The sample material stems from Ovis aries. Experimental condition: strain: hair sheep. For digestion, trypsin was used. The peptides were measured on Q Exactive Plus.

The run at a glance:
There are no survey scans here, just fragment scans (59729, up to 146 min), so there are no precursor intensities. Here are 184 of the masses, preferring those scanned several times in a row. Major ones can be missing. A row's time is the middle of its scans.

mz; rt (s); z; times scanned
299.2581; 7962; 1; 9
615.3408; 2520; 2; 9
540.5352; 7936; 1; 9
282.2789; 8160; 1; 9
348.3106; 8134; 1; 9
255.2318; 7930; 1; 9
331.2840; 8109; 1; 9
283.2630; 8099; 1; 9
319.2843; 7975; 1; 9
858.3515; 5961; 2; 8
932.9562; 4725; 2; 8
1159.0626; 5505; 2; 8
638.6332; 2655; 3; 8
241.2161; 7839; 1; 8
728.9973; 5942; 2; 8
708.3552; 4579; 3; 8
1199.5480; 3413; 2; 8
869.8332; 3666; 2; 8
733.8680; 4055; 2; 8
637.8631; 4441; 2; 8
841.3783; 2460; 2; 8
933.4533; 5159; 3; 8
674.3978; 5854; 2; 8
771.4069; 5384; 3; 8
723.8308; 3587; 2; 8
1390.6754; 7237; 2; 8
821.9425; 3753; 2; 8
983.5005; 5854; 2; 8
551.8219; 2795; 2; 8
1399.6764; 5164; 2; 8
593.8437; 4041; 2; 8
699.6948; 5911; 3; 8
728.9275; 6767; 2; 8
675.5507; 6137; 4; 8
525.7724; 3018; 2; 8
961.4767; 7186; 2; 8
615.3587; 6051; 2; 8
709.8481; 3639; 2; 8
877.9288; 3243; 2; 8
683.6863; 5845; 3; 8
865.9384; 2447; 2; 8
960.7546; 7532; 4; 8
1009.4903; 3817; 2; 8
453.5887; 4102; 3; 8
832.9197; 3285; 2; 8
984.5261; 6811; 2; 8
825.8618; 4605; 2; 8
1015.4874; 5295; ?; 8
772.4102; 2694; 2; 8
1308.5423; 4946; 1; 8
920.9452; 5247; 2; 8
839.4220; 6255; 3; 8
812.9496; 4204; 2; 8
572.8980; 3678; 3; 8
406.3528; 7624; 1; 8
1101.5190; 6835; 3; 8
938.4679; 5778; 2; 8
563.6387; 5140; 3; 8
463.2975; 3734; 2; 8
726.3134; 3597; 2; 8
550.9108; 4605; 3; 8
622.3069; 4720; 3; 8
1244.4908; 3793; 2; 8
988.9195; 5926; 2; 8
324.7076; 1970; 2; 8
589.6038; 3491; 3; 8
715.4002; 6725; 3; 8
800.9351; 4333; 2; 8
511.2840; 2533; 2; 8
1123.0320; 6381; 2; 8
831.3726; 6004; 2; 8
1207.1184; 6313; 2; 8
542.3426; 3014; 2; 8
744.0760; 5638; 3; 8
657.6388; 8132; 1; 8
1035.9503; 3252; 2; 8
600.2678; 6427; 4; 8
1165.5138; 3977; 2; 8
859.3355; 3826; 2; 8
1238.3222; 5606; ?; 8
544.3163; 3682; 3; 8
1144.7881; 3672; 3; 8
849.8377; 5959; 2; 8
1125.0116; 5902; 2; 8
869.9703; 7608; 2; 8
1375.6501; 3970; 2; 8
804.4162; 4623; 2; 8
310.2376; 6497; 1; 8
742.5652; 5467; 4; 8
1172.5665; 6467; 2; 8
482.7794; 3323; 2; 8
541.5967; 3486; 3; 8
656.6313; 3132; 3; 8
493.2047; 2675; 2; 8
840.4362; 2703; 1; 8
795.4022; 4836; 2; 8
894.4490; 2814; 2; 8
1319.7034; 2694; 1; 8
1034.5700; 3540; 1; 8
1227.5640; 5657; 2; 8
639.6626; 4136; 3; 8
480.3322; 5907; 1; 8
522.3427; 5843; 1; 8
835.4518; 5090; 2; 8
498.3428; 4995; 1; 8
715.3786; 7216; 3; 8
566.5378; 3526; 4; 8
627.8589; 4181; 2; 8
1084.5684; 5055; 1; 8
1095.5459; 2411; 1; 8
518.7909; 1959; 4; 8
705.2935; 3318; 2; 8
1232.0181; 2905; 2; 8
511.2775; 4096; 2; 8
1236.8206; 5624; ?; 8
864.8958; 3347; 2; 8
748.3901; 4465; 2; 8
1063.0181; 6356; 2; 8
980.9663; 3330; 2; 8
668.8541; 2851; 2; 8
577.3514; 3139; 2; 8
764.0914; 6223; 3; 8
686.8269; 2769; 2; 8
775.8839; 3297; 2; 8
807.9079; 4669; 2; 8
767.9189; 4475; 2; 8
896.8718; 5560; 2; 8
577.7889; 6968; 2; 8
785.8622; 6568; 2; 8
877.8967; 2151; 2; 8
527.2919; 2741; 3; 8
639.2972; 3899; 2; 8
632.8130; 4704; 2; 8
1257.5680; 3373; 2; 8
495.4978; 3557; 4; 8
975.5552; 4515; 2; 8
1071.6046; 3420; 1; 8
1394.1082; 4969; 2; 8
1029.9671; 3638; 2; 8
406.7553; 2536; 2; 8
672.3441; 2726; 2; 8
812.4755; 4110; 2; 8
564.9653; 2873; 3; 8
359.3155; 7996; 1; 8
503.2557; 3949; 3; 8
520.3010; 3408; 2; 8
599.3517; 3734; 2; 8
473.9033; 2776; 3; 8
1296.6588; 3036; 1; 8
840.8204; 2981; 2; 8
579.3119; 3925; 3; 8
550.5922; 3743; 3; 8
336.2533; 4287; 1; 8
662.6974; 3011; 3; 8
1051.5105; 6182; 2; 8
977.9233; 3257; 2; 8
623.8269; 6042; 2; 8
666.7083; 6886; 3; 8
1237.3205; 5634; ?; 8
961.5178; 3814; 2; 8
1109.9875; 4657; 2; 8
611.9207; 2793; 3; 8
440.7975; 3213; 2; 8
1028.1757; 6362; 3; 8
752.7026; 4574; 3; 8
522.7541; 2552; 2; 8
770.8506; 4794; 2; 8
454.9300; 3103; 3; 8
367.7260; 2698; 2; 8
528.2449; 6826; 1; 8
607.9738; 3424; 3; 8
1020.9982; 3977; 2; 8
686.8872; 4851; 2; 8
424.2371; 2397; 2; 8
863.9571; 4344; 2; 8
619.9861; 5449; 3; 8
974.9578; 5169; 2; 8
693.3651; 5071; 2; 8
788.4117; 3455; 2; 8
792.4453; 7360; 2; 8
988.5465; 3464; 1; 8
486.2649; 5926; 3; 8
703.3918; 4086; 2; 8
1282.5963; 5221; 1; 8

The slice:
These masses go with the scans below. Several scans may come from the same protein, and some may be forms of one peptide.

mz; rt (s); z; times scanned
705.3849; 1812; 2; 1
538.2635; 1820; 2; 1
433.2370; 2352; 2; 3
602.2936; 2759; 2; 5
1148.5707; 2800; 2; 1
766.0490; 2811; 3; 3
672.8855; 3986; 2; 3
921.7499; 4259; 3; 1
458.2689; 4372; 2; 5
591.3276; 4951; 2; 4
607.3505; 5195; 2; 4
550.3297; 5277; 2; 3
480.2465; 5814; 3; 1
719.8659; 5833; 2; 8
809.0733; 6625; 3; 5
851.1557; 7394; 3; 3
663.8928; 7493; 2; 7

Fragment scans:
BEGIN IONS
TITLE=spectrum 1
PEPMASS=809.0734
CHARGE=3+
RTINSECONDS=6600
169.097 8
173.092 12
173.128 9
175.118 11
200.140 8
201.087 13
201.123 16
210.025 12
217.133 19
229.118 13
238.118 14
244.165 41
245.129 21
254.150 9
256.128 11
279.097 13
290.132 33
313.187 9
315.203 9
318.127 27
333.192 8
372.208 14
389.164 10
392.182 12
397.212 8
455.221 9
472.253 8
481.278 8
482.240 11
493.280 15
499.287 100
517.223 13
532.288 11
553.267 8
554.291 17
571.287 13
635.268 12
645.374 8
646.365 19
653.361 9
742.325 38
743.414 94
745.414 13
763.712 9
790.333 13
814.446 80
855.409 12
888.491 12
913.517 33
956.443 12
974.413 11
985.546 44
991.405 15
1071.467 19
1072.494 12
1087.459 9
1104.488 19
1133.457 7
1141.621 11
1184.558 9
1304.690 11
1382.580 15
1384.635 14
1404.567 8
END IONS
Sequences that fit: no reliable match

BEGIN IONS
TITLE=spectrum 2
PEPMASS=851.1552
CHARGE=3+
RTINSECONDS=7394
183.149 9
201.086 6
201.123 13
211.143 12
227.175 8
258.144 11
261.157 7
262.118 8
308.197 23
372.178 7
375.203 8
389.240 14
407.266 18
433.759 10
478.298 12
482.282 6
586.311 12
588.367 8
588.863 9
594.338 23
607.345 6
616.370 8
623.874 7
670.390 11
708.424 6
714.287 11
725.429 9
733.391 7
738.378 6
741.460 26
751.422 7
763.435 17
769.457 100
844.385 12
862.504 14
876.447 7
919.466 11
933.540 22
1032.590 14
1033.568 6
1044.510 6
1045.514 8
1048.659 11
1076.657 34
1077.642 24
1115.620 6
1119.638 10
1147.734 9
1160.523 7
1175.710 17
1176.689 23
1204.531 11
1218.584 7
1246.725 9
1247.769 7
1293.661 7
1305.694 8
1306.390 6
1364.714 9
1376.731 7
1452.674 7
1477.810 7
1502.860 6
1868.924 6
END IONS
Sequences that fit:
  RLAVETVPPLVAEGSVAVFNILEK: high, 99%
Protein: Ig-like domain-containing protein (JEQ12_005378, A0A836A402)
Peaks accounted for: y3 = 389.240, y5 = 616.370, y6 = 763.435, y7 = 862.504, y8 = 933.540, y9 = 1032.590, y10 = 1119.638, y12 = 1305.694, y13 = 1376.731, b6 = 670.390, b7 = 769.457, b8^2+ = 433.759, b9^2+ = 482.282, b10 = 1076.657, b11 = 1175.710, b11^2+ = 588.367, b12^2+ = 623.874, y2-H2O = 258.144, b15-H2O^2+ = 751.422, a7 = 741.460, int. PL-CO = 183.149, int. AE = 201.086, int. TV = 201.123, int. PL = 211.143, int. IL = 227.175, int. FN = 262.118, int. PPL = 308.197, int. FNI = 375.203, int. VPPL = 407.266, int. PPLVAE = 607.345, b11^2+ M+1 = 588.863

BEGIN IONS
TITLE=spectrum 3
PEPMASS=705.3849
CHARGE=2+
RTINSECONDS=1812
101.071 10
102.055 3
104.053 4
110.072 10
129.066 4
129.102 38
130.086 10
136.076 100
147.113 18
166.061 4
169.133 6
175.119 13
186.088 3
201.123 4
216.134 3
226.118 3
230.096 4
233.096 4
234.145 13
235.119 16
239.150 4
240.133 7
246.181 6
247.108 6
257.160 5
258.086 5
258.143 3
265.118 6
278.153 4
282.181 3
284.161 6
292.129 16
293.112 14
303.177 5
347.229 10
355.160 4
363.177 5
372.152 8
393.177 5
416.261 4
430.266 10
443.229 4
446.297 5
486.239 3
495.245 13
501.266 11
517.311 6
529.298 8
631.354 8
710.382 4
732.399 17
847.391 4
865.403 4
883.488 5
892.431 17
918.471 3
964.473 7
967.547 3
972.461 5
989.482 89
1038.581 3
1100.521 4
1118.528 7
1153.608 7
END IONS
Sequences that fit:
  KQDAGTYTVVTVK: high, 99%
Protein: Ig-like domain-containing protein (JEQ12_005378, A0A836A402)
Peaks accounted for: y1 = 147.113, y2 = 246.181, y3 = 347.229, y4 = 446.297, y9 = 967.547, y10 = 1038.581, y11 = 1153.608, b2 = 257.160, b4 = 443.229, b8 = 865.403, b9 = 964.473, y1-H2O = 129.102, y1-NH3 = 130.086, b2-H2O = 239.150, b2-NH3 = 240.133, b3-NH3 = 355.160, b8-H2O = 847.391, int. QDAG = 372.152, int. AGTY = 393.177, Imm-Q = 101.071, Imm-Y = 136.076
Probably mixed in: GAYEPC(cam)TNTLQR (2+), giving b2 = 129.066, y1 = 175.119, b3 = 292.129, y2 = 303.177, y3 = 416.261, y4 = 517.311, y5 = 631.354, y6 = 732.399, y7 = 892.431, y8 = 989.482, y9 = 1118.528

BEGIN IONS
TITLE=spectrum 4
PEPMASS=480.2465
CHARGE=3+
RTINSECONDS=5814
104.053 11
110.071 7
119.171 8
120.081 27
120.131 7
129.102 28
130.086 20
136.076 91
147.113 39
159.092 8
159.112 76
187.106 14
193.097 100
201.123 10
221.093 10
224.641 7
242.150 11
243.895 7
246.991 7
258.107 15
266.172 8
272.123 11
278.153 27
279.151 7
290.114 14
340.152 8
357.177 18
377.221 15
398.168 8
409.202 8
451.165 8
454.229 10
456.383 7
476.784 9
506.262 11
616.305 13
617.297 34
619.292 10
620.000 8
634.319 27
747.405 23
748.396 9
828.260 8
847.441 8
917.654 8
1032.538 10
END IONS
Sequences that fit:
  GYSVGDLLQEVMK: high, 99%
Protein: Uncharacterized protein (JEQ12_019975, A0A6P3TAY9)
Peaks accounted for: y1 = 147.113, y2 = 278.153, y3 = 377.221, y4 = 506.262, y5 = 634.319, y6 = 747.405, y9 = 1032.538, b2 = 221.093, y1-H2O = 129.102, y1-NH3 = 130.086, y5-H2O = 616.305, y5-NH3 = 617.297, b3-H2O = 290.114, a2 = 193.097, int. SV-CO = 159.112, int. SV = 187.106, int. LQ = 242.150, int. QE = 258.107, int. VGD = 272.123, int. QEV = 357.177, Imm-M = 104.053, Imm-Y = 136.076

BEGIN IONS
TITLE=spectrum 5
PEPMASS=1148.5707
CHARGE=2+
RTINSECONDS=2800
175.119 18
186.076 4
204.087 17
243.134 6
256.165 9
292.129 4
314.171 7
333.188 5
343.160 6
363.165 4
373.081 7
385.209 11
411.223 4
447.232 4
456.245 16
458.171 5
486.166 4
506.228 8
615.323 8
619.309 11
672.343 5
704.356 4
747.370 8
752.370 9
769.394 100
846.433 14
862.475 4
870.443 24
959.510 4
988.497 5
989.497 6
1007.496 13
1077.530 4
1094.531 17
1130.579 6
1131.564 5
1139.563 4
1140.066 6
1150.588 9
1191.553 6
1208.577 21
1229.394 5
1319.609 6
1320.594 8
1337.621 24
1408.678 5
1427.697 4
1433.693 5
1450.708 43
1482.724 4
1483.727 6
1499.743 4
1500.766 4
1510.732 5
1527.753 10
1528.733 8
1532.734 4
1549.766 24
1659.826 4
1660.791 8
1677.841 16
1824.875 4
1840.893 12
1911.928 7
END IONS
Sequences that fit:
  AAIEAYQVLENSHTPGPANTGR: high, 99%
Protein: Ig-like domain-containing protein (JEQ12_005378, A0A836A402)
Peaks accounted for: y1 = 175.119, y3 = 333.188, y4 = 447.232, y6 = 615.323, y7 = 672.343, y8 = 769.394, y9 = 870.443, y10 = 1007.496, y11 = 1094.531, y12 = 1208.577, y13 = 1337.621, y14 = 1450.708, y15 = 1549.766, y16 = 1677.841, y17 = 1840.893, y18 = 1911.928, y20^2+ = 1077.530, b3 = 256.165, b4 = 385.209, b5 = 456.245, b6 = 619.309, b7 = 747.370, b8 = 846.433, b9 = 959.510, b14 = 1527.753, y8-NH3 = 752.370, y10-H2O = 989.497, y12-NH3 = 1191.553, y13-H2O = 1319.609, y13-NH3 = 1320.594, y14-NH3 = 1433.693, y15-NH3 = 1532.734, y16-H2O = 1659.826, y16-NH3 = 1660.791, b13-H2O = 1408.678, b14-NH3 = 1510.732, a14 = 1499.743, prec-H2O^2+ = 1139.563, prec-NH3^2+ = 1140.066, int. IE = 243.134, int. YQ = 292.129, int. AIE = 314.171, int. AYQ = 363.165

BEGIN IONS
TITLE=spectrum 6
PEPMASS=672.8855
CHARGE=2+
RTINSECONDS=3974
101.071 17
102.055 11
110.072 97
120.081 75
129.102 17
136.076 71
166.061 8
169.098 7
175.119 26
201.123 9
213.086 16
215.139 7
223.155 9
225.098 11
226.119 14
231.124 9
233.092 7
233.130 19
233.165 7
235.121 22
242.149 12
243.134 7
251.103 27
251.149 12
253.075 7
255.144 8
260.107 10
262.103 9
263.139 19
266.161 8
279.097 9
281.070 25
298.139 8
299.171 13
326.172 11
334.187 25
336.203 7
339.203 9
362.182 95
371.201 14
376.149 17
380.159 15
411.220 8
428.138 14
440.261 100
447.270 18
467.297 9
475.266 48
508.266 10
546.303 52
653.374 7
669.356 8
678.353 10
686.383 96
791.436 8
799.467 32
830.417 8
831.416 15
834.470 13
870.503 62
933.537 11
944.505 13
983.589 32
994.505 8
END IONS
Sequences that fit: not identified

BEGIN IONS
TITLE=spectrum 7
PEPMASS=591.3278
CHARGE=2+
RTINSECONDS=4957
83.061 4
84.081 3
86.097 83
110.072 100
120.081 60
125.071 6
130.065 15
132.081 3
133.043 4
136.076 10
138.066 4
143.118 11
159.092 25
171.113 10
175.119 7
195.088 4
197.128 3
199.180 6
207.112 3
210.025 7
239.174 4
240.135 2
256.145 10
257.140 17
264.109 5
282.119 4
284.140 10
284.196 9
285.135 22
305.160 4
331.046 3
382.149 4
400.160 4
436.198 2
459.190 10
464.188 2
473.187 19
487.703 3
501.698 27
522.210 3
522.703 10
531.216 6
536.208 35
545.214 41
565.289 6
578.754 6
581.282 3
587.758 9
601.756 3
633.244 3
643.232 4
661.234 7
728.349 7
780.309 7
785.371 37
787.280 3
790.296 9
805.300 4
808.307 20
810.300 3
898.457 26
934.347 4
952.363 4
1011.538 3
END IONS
Sequences that fit:
  GLIIGYGWFR: high, 99%
Protein: Ig-like domain-containing protein (JEQ12_005378, A0A836A402)
Peaks accounted for: y1 = 175.119, y4 = 565.289, y5 = 728.349, y6 = 785.371, y7 = 898.457, y8 = 1011.538, b2 = 171.113, b3 = 284.196, y2-NH3 = 305.160, a2 = 143.118, Imm-L/I = 86.097, Imm-F = 120.081, Imm-Y = 136.076, Imm-W = 159.092

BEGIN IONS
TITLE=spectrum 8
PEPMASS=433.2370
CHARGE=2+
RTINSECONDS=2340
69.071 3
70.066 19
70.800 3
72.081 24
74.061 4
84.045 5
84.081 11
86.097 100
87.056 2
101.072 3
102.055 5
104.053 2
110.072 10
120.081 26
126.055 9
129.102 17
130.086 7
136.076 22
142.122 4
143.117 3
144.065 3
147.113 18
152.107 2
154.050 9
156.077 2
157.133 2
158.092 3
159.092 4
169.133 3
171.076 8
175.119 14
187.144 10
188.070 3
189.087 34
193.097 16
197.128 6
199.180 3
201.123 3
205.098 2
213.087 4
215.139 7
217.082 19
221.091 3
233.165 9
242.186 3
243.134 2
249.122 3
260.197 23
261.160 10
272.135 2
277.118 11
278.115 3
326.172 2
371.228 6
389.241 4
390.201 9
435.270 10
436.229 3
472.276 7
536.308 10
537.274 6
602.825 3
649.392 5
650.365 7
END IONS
Sequences that fit:
  SEIFELK: high, 98%
Protein: Ig-like domain-containing protein (JEQ12_005378, A0A836A402)
Peaks accounted for: y1 = 147.113, y2 = 260.197, y3 = 389.241, y4 = 536.308, y5 = 649.392, b2 = 217.082, y1-H2O = 129.102, y1-NH3 = 130.086, y2-H2O = 242.186, y3-H2O = 371.228, a2 = 189.087, int. EI-CO = 215.139, int. IF-CO = 233.165, int. EI = 243.134, int. FE-CO = 249.122, int. IF = 261.160, int. FE = 277.118, int. EIF = 390.201, Imm-E-H2O = 84.045, Imm-K-NH3 = 84.081, Imm-L/I = 86.097, Imm-E = 102.055, Imm-F = 120.081

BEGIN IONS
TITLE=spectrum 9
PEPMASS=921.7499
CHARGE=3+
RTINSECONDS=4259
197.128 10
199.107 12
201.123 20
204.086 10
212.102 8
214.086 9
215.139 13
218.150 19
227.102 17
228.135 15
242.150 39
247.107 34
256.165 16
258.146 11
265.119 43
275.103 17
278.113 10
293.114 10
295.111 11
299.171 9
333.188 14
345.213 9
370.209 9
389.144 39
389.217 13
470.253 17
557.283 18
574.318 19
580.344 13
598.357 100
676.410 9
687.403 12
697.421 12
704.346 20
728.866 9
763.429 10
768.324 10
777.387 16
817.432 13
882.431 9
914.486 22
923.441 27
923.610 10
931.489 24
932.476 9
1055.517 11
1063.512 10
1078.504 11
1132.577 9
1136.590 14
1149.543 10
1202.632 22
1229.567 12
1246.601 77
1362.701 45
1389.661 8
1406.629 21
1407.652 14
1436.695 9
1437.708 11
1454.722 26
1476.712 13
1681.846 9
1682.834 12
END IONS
Sequences that fit: unassigned

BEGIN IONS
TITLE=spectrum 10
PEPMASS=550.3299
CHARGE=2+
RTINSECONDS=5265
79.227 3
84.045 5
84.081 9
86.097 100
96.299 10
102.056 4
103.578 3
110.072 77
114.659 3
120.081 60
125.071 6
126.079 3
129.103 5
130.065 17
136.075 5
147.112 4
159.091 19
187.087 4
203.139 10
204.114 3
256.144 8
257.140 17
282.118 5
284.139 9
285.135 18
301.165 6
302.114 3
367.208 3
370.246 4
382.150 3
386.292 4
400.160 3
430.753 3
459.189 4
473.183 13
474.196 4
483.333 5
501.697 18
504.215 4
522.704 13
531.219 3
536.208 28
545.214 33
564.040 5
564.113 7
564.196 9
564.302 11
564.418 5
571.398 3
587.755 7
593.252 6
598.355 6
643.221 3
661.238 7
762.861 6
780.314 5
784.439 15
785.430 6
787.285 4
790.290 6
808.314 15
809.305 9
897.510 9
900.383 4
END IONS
Sequences that fit:
  KQLLDWLLA: low, 55%
Protein: Uncharacterized protein (JEQ12_019975, A0A6P3TAY9), if the peptide is right
Peaks accounted for: y2 = 203.139, b3 = 370.246, b4 = 483.333, b5 = 598.355, b6 = 784.439, b7 = 897.510, Imm-Q-NH3 = 84.045, Imm-K-NH3 = 84.081, Imm-L/I = 86.097, Imm-W = 159.091

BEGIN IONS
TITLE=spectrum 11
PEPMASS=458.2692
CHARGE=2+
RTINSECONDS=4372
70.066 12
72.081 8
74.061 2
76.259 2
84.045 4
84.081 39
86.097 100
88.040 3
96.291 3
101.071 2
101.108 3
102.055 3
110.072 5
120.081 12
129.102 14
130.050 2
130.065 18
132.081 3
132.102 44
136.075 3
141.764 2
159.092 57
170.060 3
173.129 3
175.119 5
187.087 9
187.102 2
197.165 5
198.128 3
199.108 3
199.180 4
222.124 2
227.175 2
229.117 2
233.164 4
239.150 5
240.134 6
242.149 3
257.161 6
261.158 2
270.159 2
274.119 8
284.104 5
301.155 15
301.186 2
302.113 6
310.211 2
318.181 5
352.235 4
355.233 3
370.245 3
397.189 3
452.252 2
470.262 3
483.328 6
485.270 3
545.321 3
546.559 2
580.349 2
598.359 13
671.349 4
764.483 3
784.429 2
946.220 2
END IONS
Sequences that fit:
  KQLLDWL: fairly high, 95%
Protein: Uncharacterized protein (JEQ12_019975, A0A6P3TAY9)
Peaks accounted for: y1 = 132.102, y2 = 318.181, b2 = 257.161, b3 = 370.245, b4 = 483.328, b5 = 598.359, b6 = 784.429, b2-H2O = 239.150, b2-NH3 = 240.134, b3-H2O = 352.235, b4-H2O^2+ = 233.164, b5-H2O = 580.349, a1 = 101.108, int. LL-CO = 199.180, int. LL = 227.175, int. LD = 229.117, int. QL = 242.149, int. DW-CO = 274.119, int. DW = 302.113, int. QLL = 355.233, int. QLLD = 470.262, Imm-Q-NH3 = 84.045, Imm-K-NH3 = 84.081, Imm-L/I = 86.097, Imm-D = 88.040, Imm-Q = 101.071, Imm-W = 159.092

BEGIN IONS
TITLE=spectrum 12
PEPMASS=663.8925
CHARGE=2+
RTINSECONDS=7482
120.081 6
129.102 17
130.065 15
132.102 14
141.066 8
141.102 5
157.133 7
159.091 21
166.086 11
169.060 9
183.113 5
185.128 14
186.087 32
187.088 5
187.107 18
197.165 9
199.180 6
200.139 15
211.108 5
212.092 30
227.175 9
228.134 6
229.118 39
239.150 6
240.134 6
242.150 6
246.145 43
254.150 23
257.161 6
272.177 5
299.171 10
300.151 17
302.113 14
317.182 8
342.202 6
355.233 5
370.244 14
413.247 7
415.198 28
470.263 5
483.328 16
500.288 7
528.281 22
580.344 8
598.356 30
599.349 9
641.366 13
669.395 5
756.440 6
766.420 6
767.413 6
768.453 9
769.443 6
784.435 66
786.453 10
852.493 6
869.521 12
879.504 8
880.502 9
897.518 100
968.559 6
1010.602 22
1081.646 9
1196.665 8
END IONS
Compared with scan 11, this peptide measures about 411.25 Da heavier. Shared peaks include scan 11's b2, b3, b4, b5, b6 and y1.
Sequences that fit:
  KQLLDWLLANL: high, 99%
Protein: Uncharacterized protein (JEQ12_019975, A0A6P3TAY9)
Peaks accounted for: y1 = 132.102, y2 = 246.145, y3 = 317.182, b2 = 257.161, b3 = 370.244, b4 = 483.328, b5 = 598.356, b6 = 784.435, b7 = 897.518, b8 = 1010.602, b9 = 1081.646, y2-H2O = 228.134, y2-NH3 = 229.118, y3-H2O = 299.171, b2-H2O = 239.150, b2-NH3 = 240.134, b5-H2O = 580.344, b6-H2O = 766.420, b6-NH3 = 767.413, b7-H2O = 879.504, a6 = 756.440, a7 = 869.521, int. LA-CO = 157.133, int. LA = 185.128, int. AN = 186.087, int. LL-CO = 199.180, int. LL = 227.175, int. QL = 242.150, int. DW = 302.113, int. LLD = 342.202, int. QLL = 355.233, int. LDW = 415.198, int. QLLD = 470.263, int. LLDW = 528.281, Imm-W = 159.091, b7-H2O M+1 = 880.502

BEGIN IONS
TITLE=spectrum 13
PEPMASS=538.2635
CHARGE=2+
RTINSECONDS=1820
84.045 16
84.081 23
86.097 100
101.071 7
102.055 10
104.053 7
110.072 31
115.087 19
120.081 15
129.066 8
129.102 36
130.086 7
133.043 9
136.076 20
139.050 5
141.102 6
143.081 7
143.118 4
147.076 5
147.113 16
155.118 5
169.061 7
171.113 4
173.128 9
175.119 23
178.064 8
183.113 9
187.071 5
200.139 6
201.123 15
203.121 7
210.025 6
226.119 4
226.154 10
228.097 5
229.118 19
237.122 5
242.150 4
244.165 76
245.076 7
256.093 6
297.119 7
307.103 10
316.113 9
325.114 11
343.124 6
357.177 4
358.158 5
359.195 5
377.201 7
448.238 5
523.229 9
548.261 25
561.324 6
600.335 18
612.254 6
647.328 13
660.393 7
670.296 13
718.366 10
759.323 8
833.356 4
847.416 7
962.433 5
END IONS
Sequences that fit:
  LDEAVGNMAR: high, 99%
Protein: Uncharacterized protein (JEQ12_019975, A0A6P3TAY9)
Peaks accounted for: y1 = 175.119, y3 = 377.201, y5 = 548.261, y6 = 647.328, y7 = 718.366, y8 = 847.416, y9 = 962.433, b2 = 229.118, b3 = 358.158, a2 = 201.123, int. DEA = 316.113, int. EAVG = 357.177, Imm-E-H2O = 84.045, Imm-L/I = 86.097, Imm-E = 102.055, Imm-M = 104.053

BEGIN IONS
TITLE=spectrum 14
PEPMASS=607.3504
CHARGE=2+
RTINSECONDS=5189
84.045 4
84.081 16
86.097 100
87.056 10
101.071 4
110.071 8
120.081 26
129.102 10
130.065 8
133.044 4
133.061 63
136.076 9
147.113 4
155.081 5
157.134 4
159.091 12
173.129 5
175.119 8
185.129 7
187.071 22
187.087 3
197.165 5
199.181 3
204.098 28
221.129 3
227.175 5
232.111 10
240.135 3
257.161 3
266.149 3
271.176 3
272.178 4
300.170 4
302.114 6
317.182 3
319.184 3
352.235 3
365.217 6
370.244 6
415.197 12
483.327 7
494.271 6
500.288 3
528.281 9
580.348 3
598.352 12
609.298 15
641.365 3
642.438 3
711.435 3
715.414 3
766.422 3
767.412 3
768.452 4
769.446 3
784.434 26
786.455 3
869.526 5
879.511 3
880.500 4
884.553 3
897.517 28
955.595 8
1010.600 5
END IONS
Compared with scan 12, this peptide measures about 113.08 Da lighter. Recurring here: that scan's b2, b3, b4, b5, b6, b7 and b8. Moved by the same mass: scan 12's y2 to 133.061 (y1 here), y3 to 204.098 (y2 here).
Sequences that fit:
  KQLLDWLLAN: high, 99%
Protein: Uncharacterized protein (JEQ12_019975, A0A6P3TAY9)
Peaks accounted for: y1 = 133.061, y2 = 204.098, y3 = 317.182, b2 = 257.161, b3 = 370.244, b4 = 483.327, b5 = 598.352, b6 = 784.434, b7 = 897.517, b8 = 1010.600, y2-NH3 = 187.071, b2-NH3 = 240.135, b3-H2O = 352.235, b5-H2O = 580.348, b6-H2O = 766.422, b6-NH3 = 767.412, b7-H2O = 879.511, a7 = 869.526, int. LA-CO = 157.134, int. LA = 185.129, int. LL-CO = 199.181, int. LL = 227.175, int. WL-CO = 272.178, int. WL = 300.170, int. DW = 302.114, int. LDW = 415.197, int. LLDW = 528.281, Imm-Q-NH3 = 84.045, Imm-K-NH3 = 84.081, Imm-L/I = 86.097, Imm-N = 87.056, Imm-Q = 101.071, Imm-W = 159.091

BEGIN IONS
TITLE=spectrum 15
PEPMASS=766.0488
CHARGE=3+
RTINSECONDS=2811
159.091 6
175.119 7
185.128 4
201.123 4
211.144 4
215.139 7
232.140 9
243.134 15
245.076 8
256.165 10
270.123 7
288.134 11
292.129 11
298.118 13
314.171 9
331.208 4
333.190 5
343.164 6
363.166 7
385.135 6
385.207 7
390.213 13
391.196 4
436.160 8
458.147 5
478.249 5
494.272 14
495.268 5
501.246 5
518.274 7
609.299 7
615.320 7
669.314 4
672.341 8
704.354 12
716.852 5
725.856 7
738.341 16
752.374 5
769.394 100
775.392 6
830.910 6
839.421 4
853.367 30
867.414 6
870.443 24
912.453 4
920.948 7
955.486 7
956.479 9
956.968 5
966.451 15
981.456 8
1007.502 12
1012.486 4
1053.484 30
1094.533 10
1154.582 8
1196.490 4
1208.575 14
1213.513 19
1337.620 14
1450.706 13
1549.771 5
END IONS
Same neutral mass as scan 5, in a different charge state and at about the same time. Shared peaks include that scan's y8, y9, y10, y11, y12, y13, y14 and y15.
Sequences that fit:
  AAIEAYQVLENSHTPGPANTGR: high, 99%
Protein: Ig-like domain-containing protein (JEQ12_005378, A0A836A402)
Peaks accounted for: y1 = 175.119, y2 = 232.140, y3 = 333.190, y5 = 518.274, y6 = 615.320, y7 = 672.341, y8 = 769.394, y9 = 870.443, y10 = 1007.502, y11 = 1094.533, y12 = 1208.575, y13 = 1337.620, y13^2+ = 669.314, y14 = 1450.706, y14^2+ = 725.856, y15 = 1549.771, y15^2+ = 775.392, y16^2+ = 839.421, y17^2+ = 920.948, y18^2+ = 956.479, b3 = 256.165, b4 = 385.207, y5-NH3 = 501.246, y8-NH3 = 752.374, y14-H2O^2+ = 716.852, y16-NH3^2+ = 830.910, y19-NH3^2+ = 1012.486, int. AI = 185.128, int. IE-CO = 215.139, int. IE = 243.134, int. YQ = 292.129, int. AIE = 314.171, int. AYQ = 363.166, int. YQV = 391.196
Probably mixed in: EWC(cam)SLDEDYVGR (2+), giving y3 = 331.208, y4 = 494.272, y5 = 609.299, y6 = 738.341, y7 = 853.367, y8 = 966.451, y9 = 1053.484, y10 = 1213.513

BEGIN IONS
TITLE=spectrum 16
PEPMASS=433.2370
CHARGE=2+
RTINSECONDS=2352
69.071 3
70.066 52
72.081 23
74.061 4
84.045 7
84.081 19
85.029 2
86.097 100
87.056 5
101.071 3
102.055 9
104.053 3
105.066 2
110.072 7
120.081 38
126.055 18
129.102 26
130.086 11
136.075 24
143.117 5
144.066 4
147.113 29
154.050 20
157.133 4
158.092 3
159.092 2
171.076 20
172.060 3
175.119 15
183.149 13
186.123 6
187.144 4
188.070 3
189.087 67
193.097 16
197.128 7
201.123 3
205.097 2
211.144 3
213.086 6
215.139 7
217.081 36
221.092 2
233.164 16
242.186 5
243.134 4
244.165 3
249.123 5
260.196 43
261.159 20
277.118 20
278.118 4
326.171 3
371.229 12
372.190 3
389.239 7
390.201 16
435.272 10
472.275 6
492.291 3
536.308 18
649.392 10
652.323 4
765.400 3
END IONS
The same precursor as scan 8 and at about the same time. Recurring here: scan 8's b2, y1, y2, y3, y4 and y5.
Sequences that fit:
  SEIFELK: high, 99%
Protein: Ig-like domain-containing protein (JEQ12_005378, A0A836A402)
Peaks accounted for: y1 = 147.113, y2 = 260.196, y3 = 389.239, y4 = 536.308, y5 = 649.392, b2 = 217.081, y1-H2O = 129.102, y1-NH3 = 130.086, y2-H2O = 242.186, y3-H2O = 371.229, a2 = 189.087, int. EI-CO = 215.139, int. IF-CO = 233.164, int. EI = 243.134, int. FE-CO = 249.123, int. IF = 261.159, int. FE = 277.118, int. EIF-H2O = 372.190, int. EIF = 390.201, Imm-E-H2O = 84.045, Imm-K-NH3 = 84.081, Imm-L/I = 86.097, Imm-E = 102.055, Imm-F = 120.081

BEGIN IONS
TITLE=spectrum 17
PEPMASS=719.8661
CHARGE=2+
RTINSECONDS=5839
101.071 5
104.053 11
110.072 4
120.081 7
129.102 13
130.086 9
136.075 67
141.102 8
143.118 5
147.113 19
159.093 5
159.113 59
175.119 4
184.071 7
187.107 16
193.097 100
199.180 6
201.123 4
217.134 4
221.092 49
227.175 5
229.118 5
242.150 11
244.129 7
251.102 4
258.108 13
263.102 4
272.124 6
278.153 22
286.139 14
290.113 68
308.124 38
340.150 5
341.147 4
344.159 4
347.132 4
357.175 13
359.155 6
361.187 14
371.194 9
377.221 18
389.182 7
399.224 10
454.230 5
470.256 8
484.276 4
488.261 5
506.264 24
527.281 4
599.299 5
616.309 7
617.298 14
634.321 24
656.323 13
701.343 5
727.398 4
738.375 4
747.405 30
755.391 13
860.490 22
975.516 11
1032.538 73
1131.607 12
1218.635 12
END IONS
The same neutral mass as scan 4, at another charge and at about the same time. The peaks in common include that scan's b2, y1, y2, y3, y4, y5, y6 and y9.
Sequences that fit:
  GYSVGDLLQEVMK: high, 99%
Protein: Uncharacterized protein (JEQ12_019975, A0A6P3TAY9)
Peaks accounted for: y1 = 147.113, y2 = 278.153, y3 = 377.221, y4 = 506.264, y5 = 634.321, y6 = 747.405, y7 = 860.490, y8 = 975.516, y8^2+ = 488.261, y9 = 1032.538, y10 = 1131.607, y11 = 1218.635, b2 = 221.092, b3 = 308.124, y1-H2O = 129.102, y1-NH3 = 130.086, y5-H2O = 616.309, y5-NH3 = 617.298, b3-H2O = 290.113, b4-H2O = 389.182, a2 = 193.097, int. SV-CO = 159.113, int. SV = 187.107, int. LL-CO = 199.180, int. DL-CO = 201.123, int. LL = 227.175, int. DL = 229.118, int. LQ = 242.150, int. SVG = 244.129, int. YS = 251.102, int. QE = 258.108, int. VGD = 272.124, int. GDL = 286.139, int. QEV = 357.175, int. SVGD = 359.155, int. LQE = 371.194, int. GDLL = 399.224, int. LLQE = 484.276, Imm-Q = 101.071, Imm-M = 104.053, Imm-Y = 136.075

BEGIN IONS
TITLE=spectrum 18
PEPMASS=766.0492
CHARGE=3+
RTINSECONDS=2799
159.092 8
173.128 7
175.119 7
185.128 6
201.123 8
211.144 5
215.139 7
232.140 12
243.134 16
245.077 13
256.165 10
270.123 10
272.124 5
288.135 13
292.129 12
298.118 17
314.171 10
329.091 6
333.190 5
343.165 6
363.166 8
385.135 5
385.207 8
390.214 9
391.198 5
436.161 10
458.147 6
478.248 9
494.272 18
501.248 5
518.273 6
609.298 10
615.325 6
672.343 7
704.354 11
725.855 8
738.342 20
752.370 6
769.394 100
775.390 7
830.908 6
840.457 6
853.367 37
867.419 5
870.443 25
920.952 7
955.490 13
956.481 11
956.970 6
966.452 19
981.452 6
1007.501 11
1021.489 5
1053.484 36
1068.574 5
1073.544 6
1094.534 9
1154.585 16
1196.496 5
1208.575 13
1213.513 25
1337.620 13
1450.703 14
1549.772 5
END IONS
The same neutral mass as scan 5, in a different charge state and at about the same time. The peaks in common include scan 5's y8, y9, y10, y11, y12, y13, y14 and y15.
Sequences that fit:
  AAIEAYQVLENSHTPGPANTGR: high, 99%
Protein: Ig-like domain-containing protein (JEQ12_005378, A0A836A402)
Peaks accounted for: y1 = 175.119, y2 = 232.140, y3 = 333.190, y5 = 518.273, y6 = 615.325, y7 = 672.343, y8 = 769.394, y9 = 870.443, y10 = 1007.501, y11 = 1094.534, y12 = 1208.575, y13 = 1337.620, y14 = 1450.703, y14^2+ = 725.855, y15 = 1549.772, y15^2+ = 775.390, y17^2+ = 920.952, b3 = 256.165, b4 = 385.207, y8-NH3 = 752.370, y16-NH3^2+ = 830.908, int. AI = 185.128, int. IE-CO = 215.139, int. IE = 243.134, int. YQ = 292.129, int. AIE = 314.171, int. AYQ = 363.166, int. YQV = 391.198
Probably mixed in: EWC(cam)SLDEDYVGR (2+), giving y4 = 494.272, y5 = 609.298, y6 = 738.342, y7 = 853.367, y8 = 966.452, y9 = 1053.484, y10 = 1213.513

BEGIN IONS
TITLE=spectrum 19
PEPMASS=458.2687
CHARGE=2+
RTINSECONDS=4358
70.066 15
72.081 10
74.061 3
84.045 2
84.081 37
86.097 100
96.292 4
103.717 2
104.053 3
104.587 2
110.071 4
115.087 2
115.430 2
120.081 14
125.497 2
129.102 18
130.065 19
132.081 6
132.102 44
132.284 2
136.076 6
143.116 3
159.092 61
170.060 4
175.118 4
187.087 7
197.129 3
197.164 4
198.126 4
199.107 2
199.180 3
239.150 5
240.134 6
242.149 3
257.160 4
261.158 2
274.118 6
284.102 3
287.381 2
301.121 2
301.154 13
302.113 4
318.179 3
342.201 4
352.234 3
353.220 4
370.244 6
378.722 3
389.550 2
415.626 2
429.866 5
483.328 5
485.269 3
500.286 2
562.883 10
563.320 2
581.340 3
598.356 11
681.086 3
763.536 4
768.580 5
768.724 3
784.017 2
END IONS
Same precursor as scan 11 and at about the same time. Recurring here: that scan's b2, b3, b4, b5, y1 and y2.
Sequences that fit:
  KQLLDWL: fairly high, 95%
Protein: Uncharacterized protein (JEQ12_019975, A0A6P3TAY9)
Peaks accounted for: y1 = 132.102, y2 = 318.179, b2 = 257.160, b3 = 370.244, b4 = 483.328, b5 = 598.356, b2-H2O = 239.150, b2-NH3 = 240.134, b3-H2O = 352.234, b3-NH3 = 353.220, int. QL = 242.149, int. DW-CO = 274.118, int. DW = 302.113, int. LLD = 342.201, Imm-Q-NH3 = 84.045, Imm-K-NH3 = 84.081, Imm-L/I = 86.097, Imm-W = 159.092

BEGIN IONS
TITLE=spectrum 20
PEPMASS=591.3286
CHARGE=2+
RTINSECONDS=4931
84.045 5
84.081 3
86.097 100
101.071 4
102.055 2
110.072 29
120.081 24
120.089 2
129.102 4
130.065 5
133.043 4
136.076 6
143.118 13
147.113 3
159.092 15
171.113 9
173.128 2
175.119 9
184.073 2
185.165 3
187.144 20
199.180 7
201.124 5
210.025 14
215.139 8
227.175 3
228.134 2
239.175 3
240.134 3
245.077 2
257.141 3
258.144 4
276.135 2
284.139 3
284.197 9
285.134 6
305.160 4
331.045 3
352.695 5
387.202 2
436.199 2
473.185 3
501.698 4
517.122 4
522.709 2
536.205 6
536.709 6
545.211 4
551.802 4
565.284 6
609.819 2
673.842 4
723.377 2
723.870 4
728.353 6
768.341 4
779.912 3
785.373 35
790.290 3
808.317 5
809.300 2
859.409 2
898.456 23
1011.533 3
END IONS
The same precursor as scan 7 and at about the same time. Shared peaks include scan 7's b2, b3, y1, y4, y5, y6, y7 and y8.
Sequences that fit:
  GLIIGYGWFR: high, 99%
Protein: Ig-like domain-containing protein (JEQ12_005378, A0A836A402)
Peaks accounted for: y1 = 175.119, y4 = 565.284, y5 = 728.353, y6 = 785.373, y7 = 898.456, y8 = 1011.533, b2 = 171.113, b3 = 284.197, y2-NH3 = 305.160, y6-NH3 = 768.341, a2 = 143.118, int. LI-CO = 199.180, int. LI = 227.175, Imm-L/I = 86.097, Imm-F = 120.081, Imm-Y = 136.076, Imm-W = 159.092

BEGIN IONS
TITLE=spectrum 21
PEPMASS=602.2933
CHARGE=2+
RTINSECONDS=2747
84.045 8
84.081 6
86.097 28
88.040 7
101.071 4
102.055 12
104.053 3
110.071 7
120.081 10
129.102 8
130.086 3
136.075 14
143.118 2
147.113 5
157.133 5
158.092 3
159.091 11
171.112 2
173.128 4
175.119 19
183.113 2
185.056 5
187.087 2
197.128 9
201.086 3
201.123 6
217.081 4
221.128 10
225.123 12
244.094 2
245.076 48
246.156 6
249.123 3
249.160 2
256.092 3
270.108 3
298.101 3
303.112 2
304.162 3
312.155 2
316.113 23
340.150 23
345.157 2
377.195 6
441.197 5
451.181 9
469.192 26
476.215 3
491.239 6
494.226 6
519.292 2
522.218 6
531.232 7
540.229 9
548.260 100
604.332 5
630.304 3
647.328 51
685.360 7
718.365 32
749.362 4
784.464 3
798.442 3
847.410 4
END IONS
Against scan 13, this peptide measures about 128.06 Da heavier. Recurring here: scan 13's y1, y3, y5, y6, y7 and y8.
Sequences that fit:
  QLDEAVGNMAR: high, 99%
Protein: Uncharacterized protein (JEQ12_019975, A0A6P3TAY9)
Peaks accounted for: y1 = 175.119, y2 = 246.156, y3 = 377.195, y4 = 491.239, y5 = 548.260, y6 = 647.328, y7 = 718.365, y8 = 847.410, y1-NH3 = 158.092, y5-NH3 = 531.232, y6-NH3 = 630.304, b2-NH3 = 225.123, b3-NH3 = 340.150, b4-NH3 = 469.192, b5-NH3 = 540.229, a1 = 101.071, int. AV-CO = 143.118, int. AV = 171.112, int. EA = 201.086, int. DE-CO = 217.081, int. DE = 245.076, int. DEA-H2O = 298.101, int. GNM = 303.112, int. DEA = 316.113, Imm-E-H2O = 84.045, Imm-L/I = 86.097, Imm-D = 88.040, Imm-E = 102.055, Imm-M = 104.053

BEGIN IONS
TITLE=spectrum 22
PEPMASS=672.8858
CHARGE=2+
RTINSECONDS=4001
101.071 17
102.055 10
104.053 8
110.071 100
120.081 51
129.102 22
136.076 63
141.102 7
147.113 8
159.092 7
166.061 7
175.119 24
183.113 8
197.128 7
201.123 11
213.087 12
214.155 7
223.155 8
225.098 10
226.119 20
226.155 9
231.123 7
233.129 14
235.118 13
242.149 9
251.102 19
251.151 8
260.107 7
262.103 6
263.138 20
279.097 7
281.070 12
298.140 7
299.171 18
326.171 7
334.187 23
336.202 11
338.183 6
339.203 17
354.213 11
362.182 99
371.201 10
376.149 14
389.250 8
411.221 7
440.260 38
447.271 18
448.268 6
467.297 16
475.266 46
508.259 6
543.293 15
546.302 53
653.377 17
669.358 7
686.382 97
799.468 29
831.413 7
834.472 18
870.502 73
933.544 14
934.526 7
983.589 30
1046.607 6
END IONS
Sequences that fit: none found

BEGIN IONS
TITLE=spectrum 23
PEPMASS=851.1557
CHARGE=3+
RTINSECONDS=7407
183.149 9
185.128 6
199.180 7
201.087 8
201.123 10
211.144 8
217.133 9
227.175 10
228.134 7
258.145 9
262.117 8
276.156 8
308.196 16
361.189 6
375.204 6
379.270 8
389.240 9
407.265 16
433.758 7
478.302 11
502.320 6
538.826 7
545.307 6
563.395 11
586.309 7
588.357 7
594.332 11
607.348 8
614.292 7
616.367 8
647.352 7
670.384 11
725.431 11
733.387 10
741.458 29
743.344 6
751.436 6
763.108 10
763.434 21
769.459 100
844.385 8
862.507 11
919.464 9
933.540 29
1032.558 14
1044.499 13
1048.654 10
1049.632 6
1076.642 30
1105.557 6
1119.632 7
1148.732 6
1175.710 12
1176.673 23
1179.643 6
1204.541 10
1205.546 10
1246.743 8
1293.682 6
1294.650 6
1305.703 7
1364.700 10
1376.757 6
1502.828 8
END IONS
The same precursor as scan 2 and at about the same time. Recurring here: that scan's y3, y5, y6, y7, y8, y10, y12 and y13.
Sequences that fit:
  RLAVETVPPLVAEGSVAVFNILEK: high, 99%
Protein: Ig-like domain-containing protein (JEQ12_005378, A0A836A402)
Peaks accounted for: y2 = 276.156, y3 = 389.240, y4 = 502.320, y5 = 616.367, y6 = 763.434, y7 = 862.507, y8 = 933.540, y10 = 1119.632, y11 = 1176.673, y12 = 1305.703, y13 = 1376.757, b6 = 670.384, b7 = 769.459, b8^2+ = 433.758, b10 = 1076.642, b10^2+ = 538.826, b11 = 1175.710, b11^2+ = 588.357, b12 = 1246.743, y2-H2O = 258.145, b7-H2O = 751.436, b15-NH3 = 1502.828, a7 = 741.458, a10 = 1048.654, int. PL-CO = 183.149, int. LA = 185.128, int. IL-CO = 199.180, int. AE = 201.087, int. TV = 201.123, int. PL = 211.144, int. IL = 227.175, int. NI = 228.134, int. FN = 262.117, int. PPL = 308.196, int. VFN = 361.189, int. FNI = 375.204, int. VPPL = 407.265, int. PPLVA = 478.302, int. PPLVAE = 607.348

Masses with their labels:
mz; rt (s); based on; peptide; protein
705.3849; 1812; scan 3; KQDAGTYTVVTVK; Ig-like domain-containing protein (A0A836A402)
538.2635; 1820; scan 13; LDEAVGNMAR; Uncharacterized protein (A0A6P3TAY9)
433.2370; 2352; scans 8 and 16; SEIFELK; Ig-like domain-containing protein (A0A836A402)
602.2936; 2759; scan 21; QLDEAVGNMAR; Uncharacterized protein (A0A6P3TAY9)
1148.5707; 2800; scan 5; AAIEAYQVLENSHTPGPANTGR; Ig-like domain-containing protein (A0A836A402)
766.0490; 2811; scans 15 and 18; AAIEAYQVLENSHTPGPANTGR; Ig-like domain-containing protein (A0A836A402)
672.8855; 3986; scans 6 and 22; unknown; -
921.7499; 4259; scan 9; unknown; -
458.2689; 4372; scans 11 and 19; KQLLDWL; Uncharacterized protein (A0A6P3TAY9)
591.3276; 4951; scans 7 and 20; GLIIGYGWFR; Ig-like domain-containing protein (A0A836A402)
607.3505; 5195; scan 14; KQLLDWLLAN; Uncharacterized protein (A0A6P3TAY9)
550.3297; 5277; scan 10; KQLLDWLLA (uncertain); Uncharacterized protein (A0A6P3TAY9), if the peptide is right
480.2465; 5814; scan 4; GYSVGDLLQEVMK; Uncharacterized protein (A0A6P3TAY9)
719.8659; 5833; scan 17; GYSVGDLLQEVMK; Uncharacterized protein (A0A6P3TAY9)
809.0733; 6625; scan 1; unknown; -
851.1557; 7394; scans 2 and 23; RLAVETVPPLVAEGSVAVFNILEK; Ig-like domain-containing protein (A0A836A402)
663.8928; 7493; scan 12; KQLLDWLLANL; Uncharacterized protein (A0A6P3TAY9)

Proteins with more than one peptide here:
- Scans 2, 3, 5, 7, 8, 15, 16, 18, 20 and 23: 5 peptides of Ig-like domain-containing protein (JEQ12_005378, A0A836A402). These scans cover residues 28-51, 53-62, 70-91, 107-119 and 219-225 of its 470 residues.
- Scans 4, 11, 12, 13, 14, 17, 19 and 21: 6 peptides of Uncharacterized protein (JEQ12_019975, A0A6P3TAY9). These scans cover residues 821-833 and 839-860 of its 860 residues. Scan 10 may belong here too.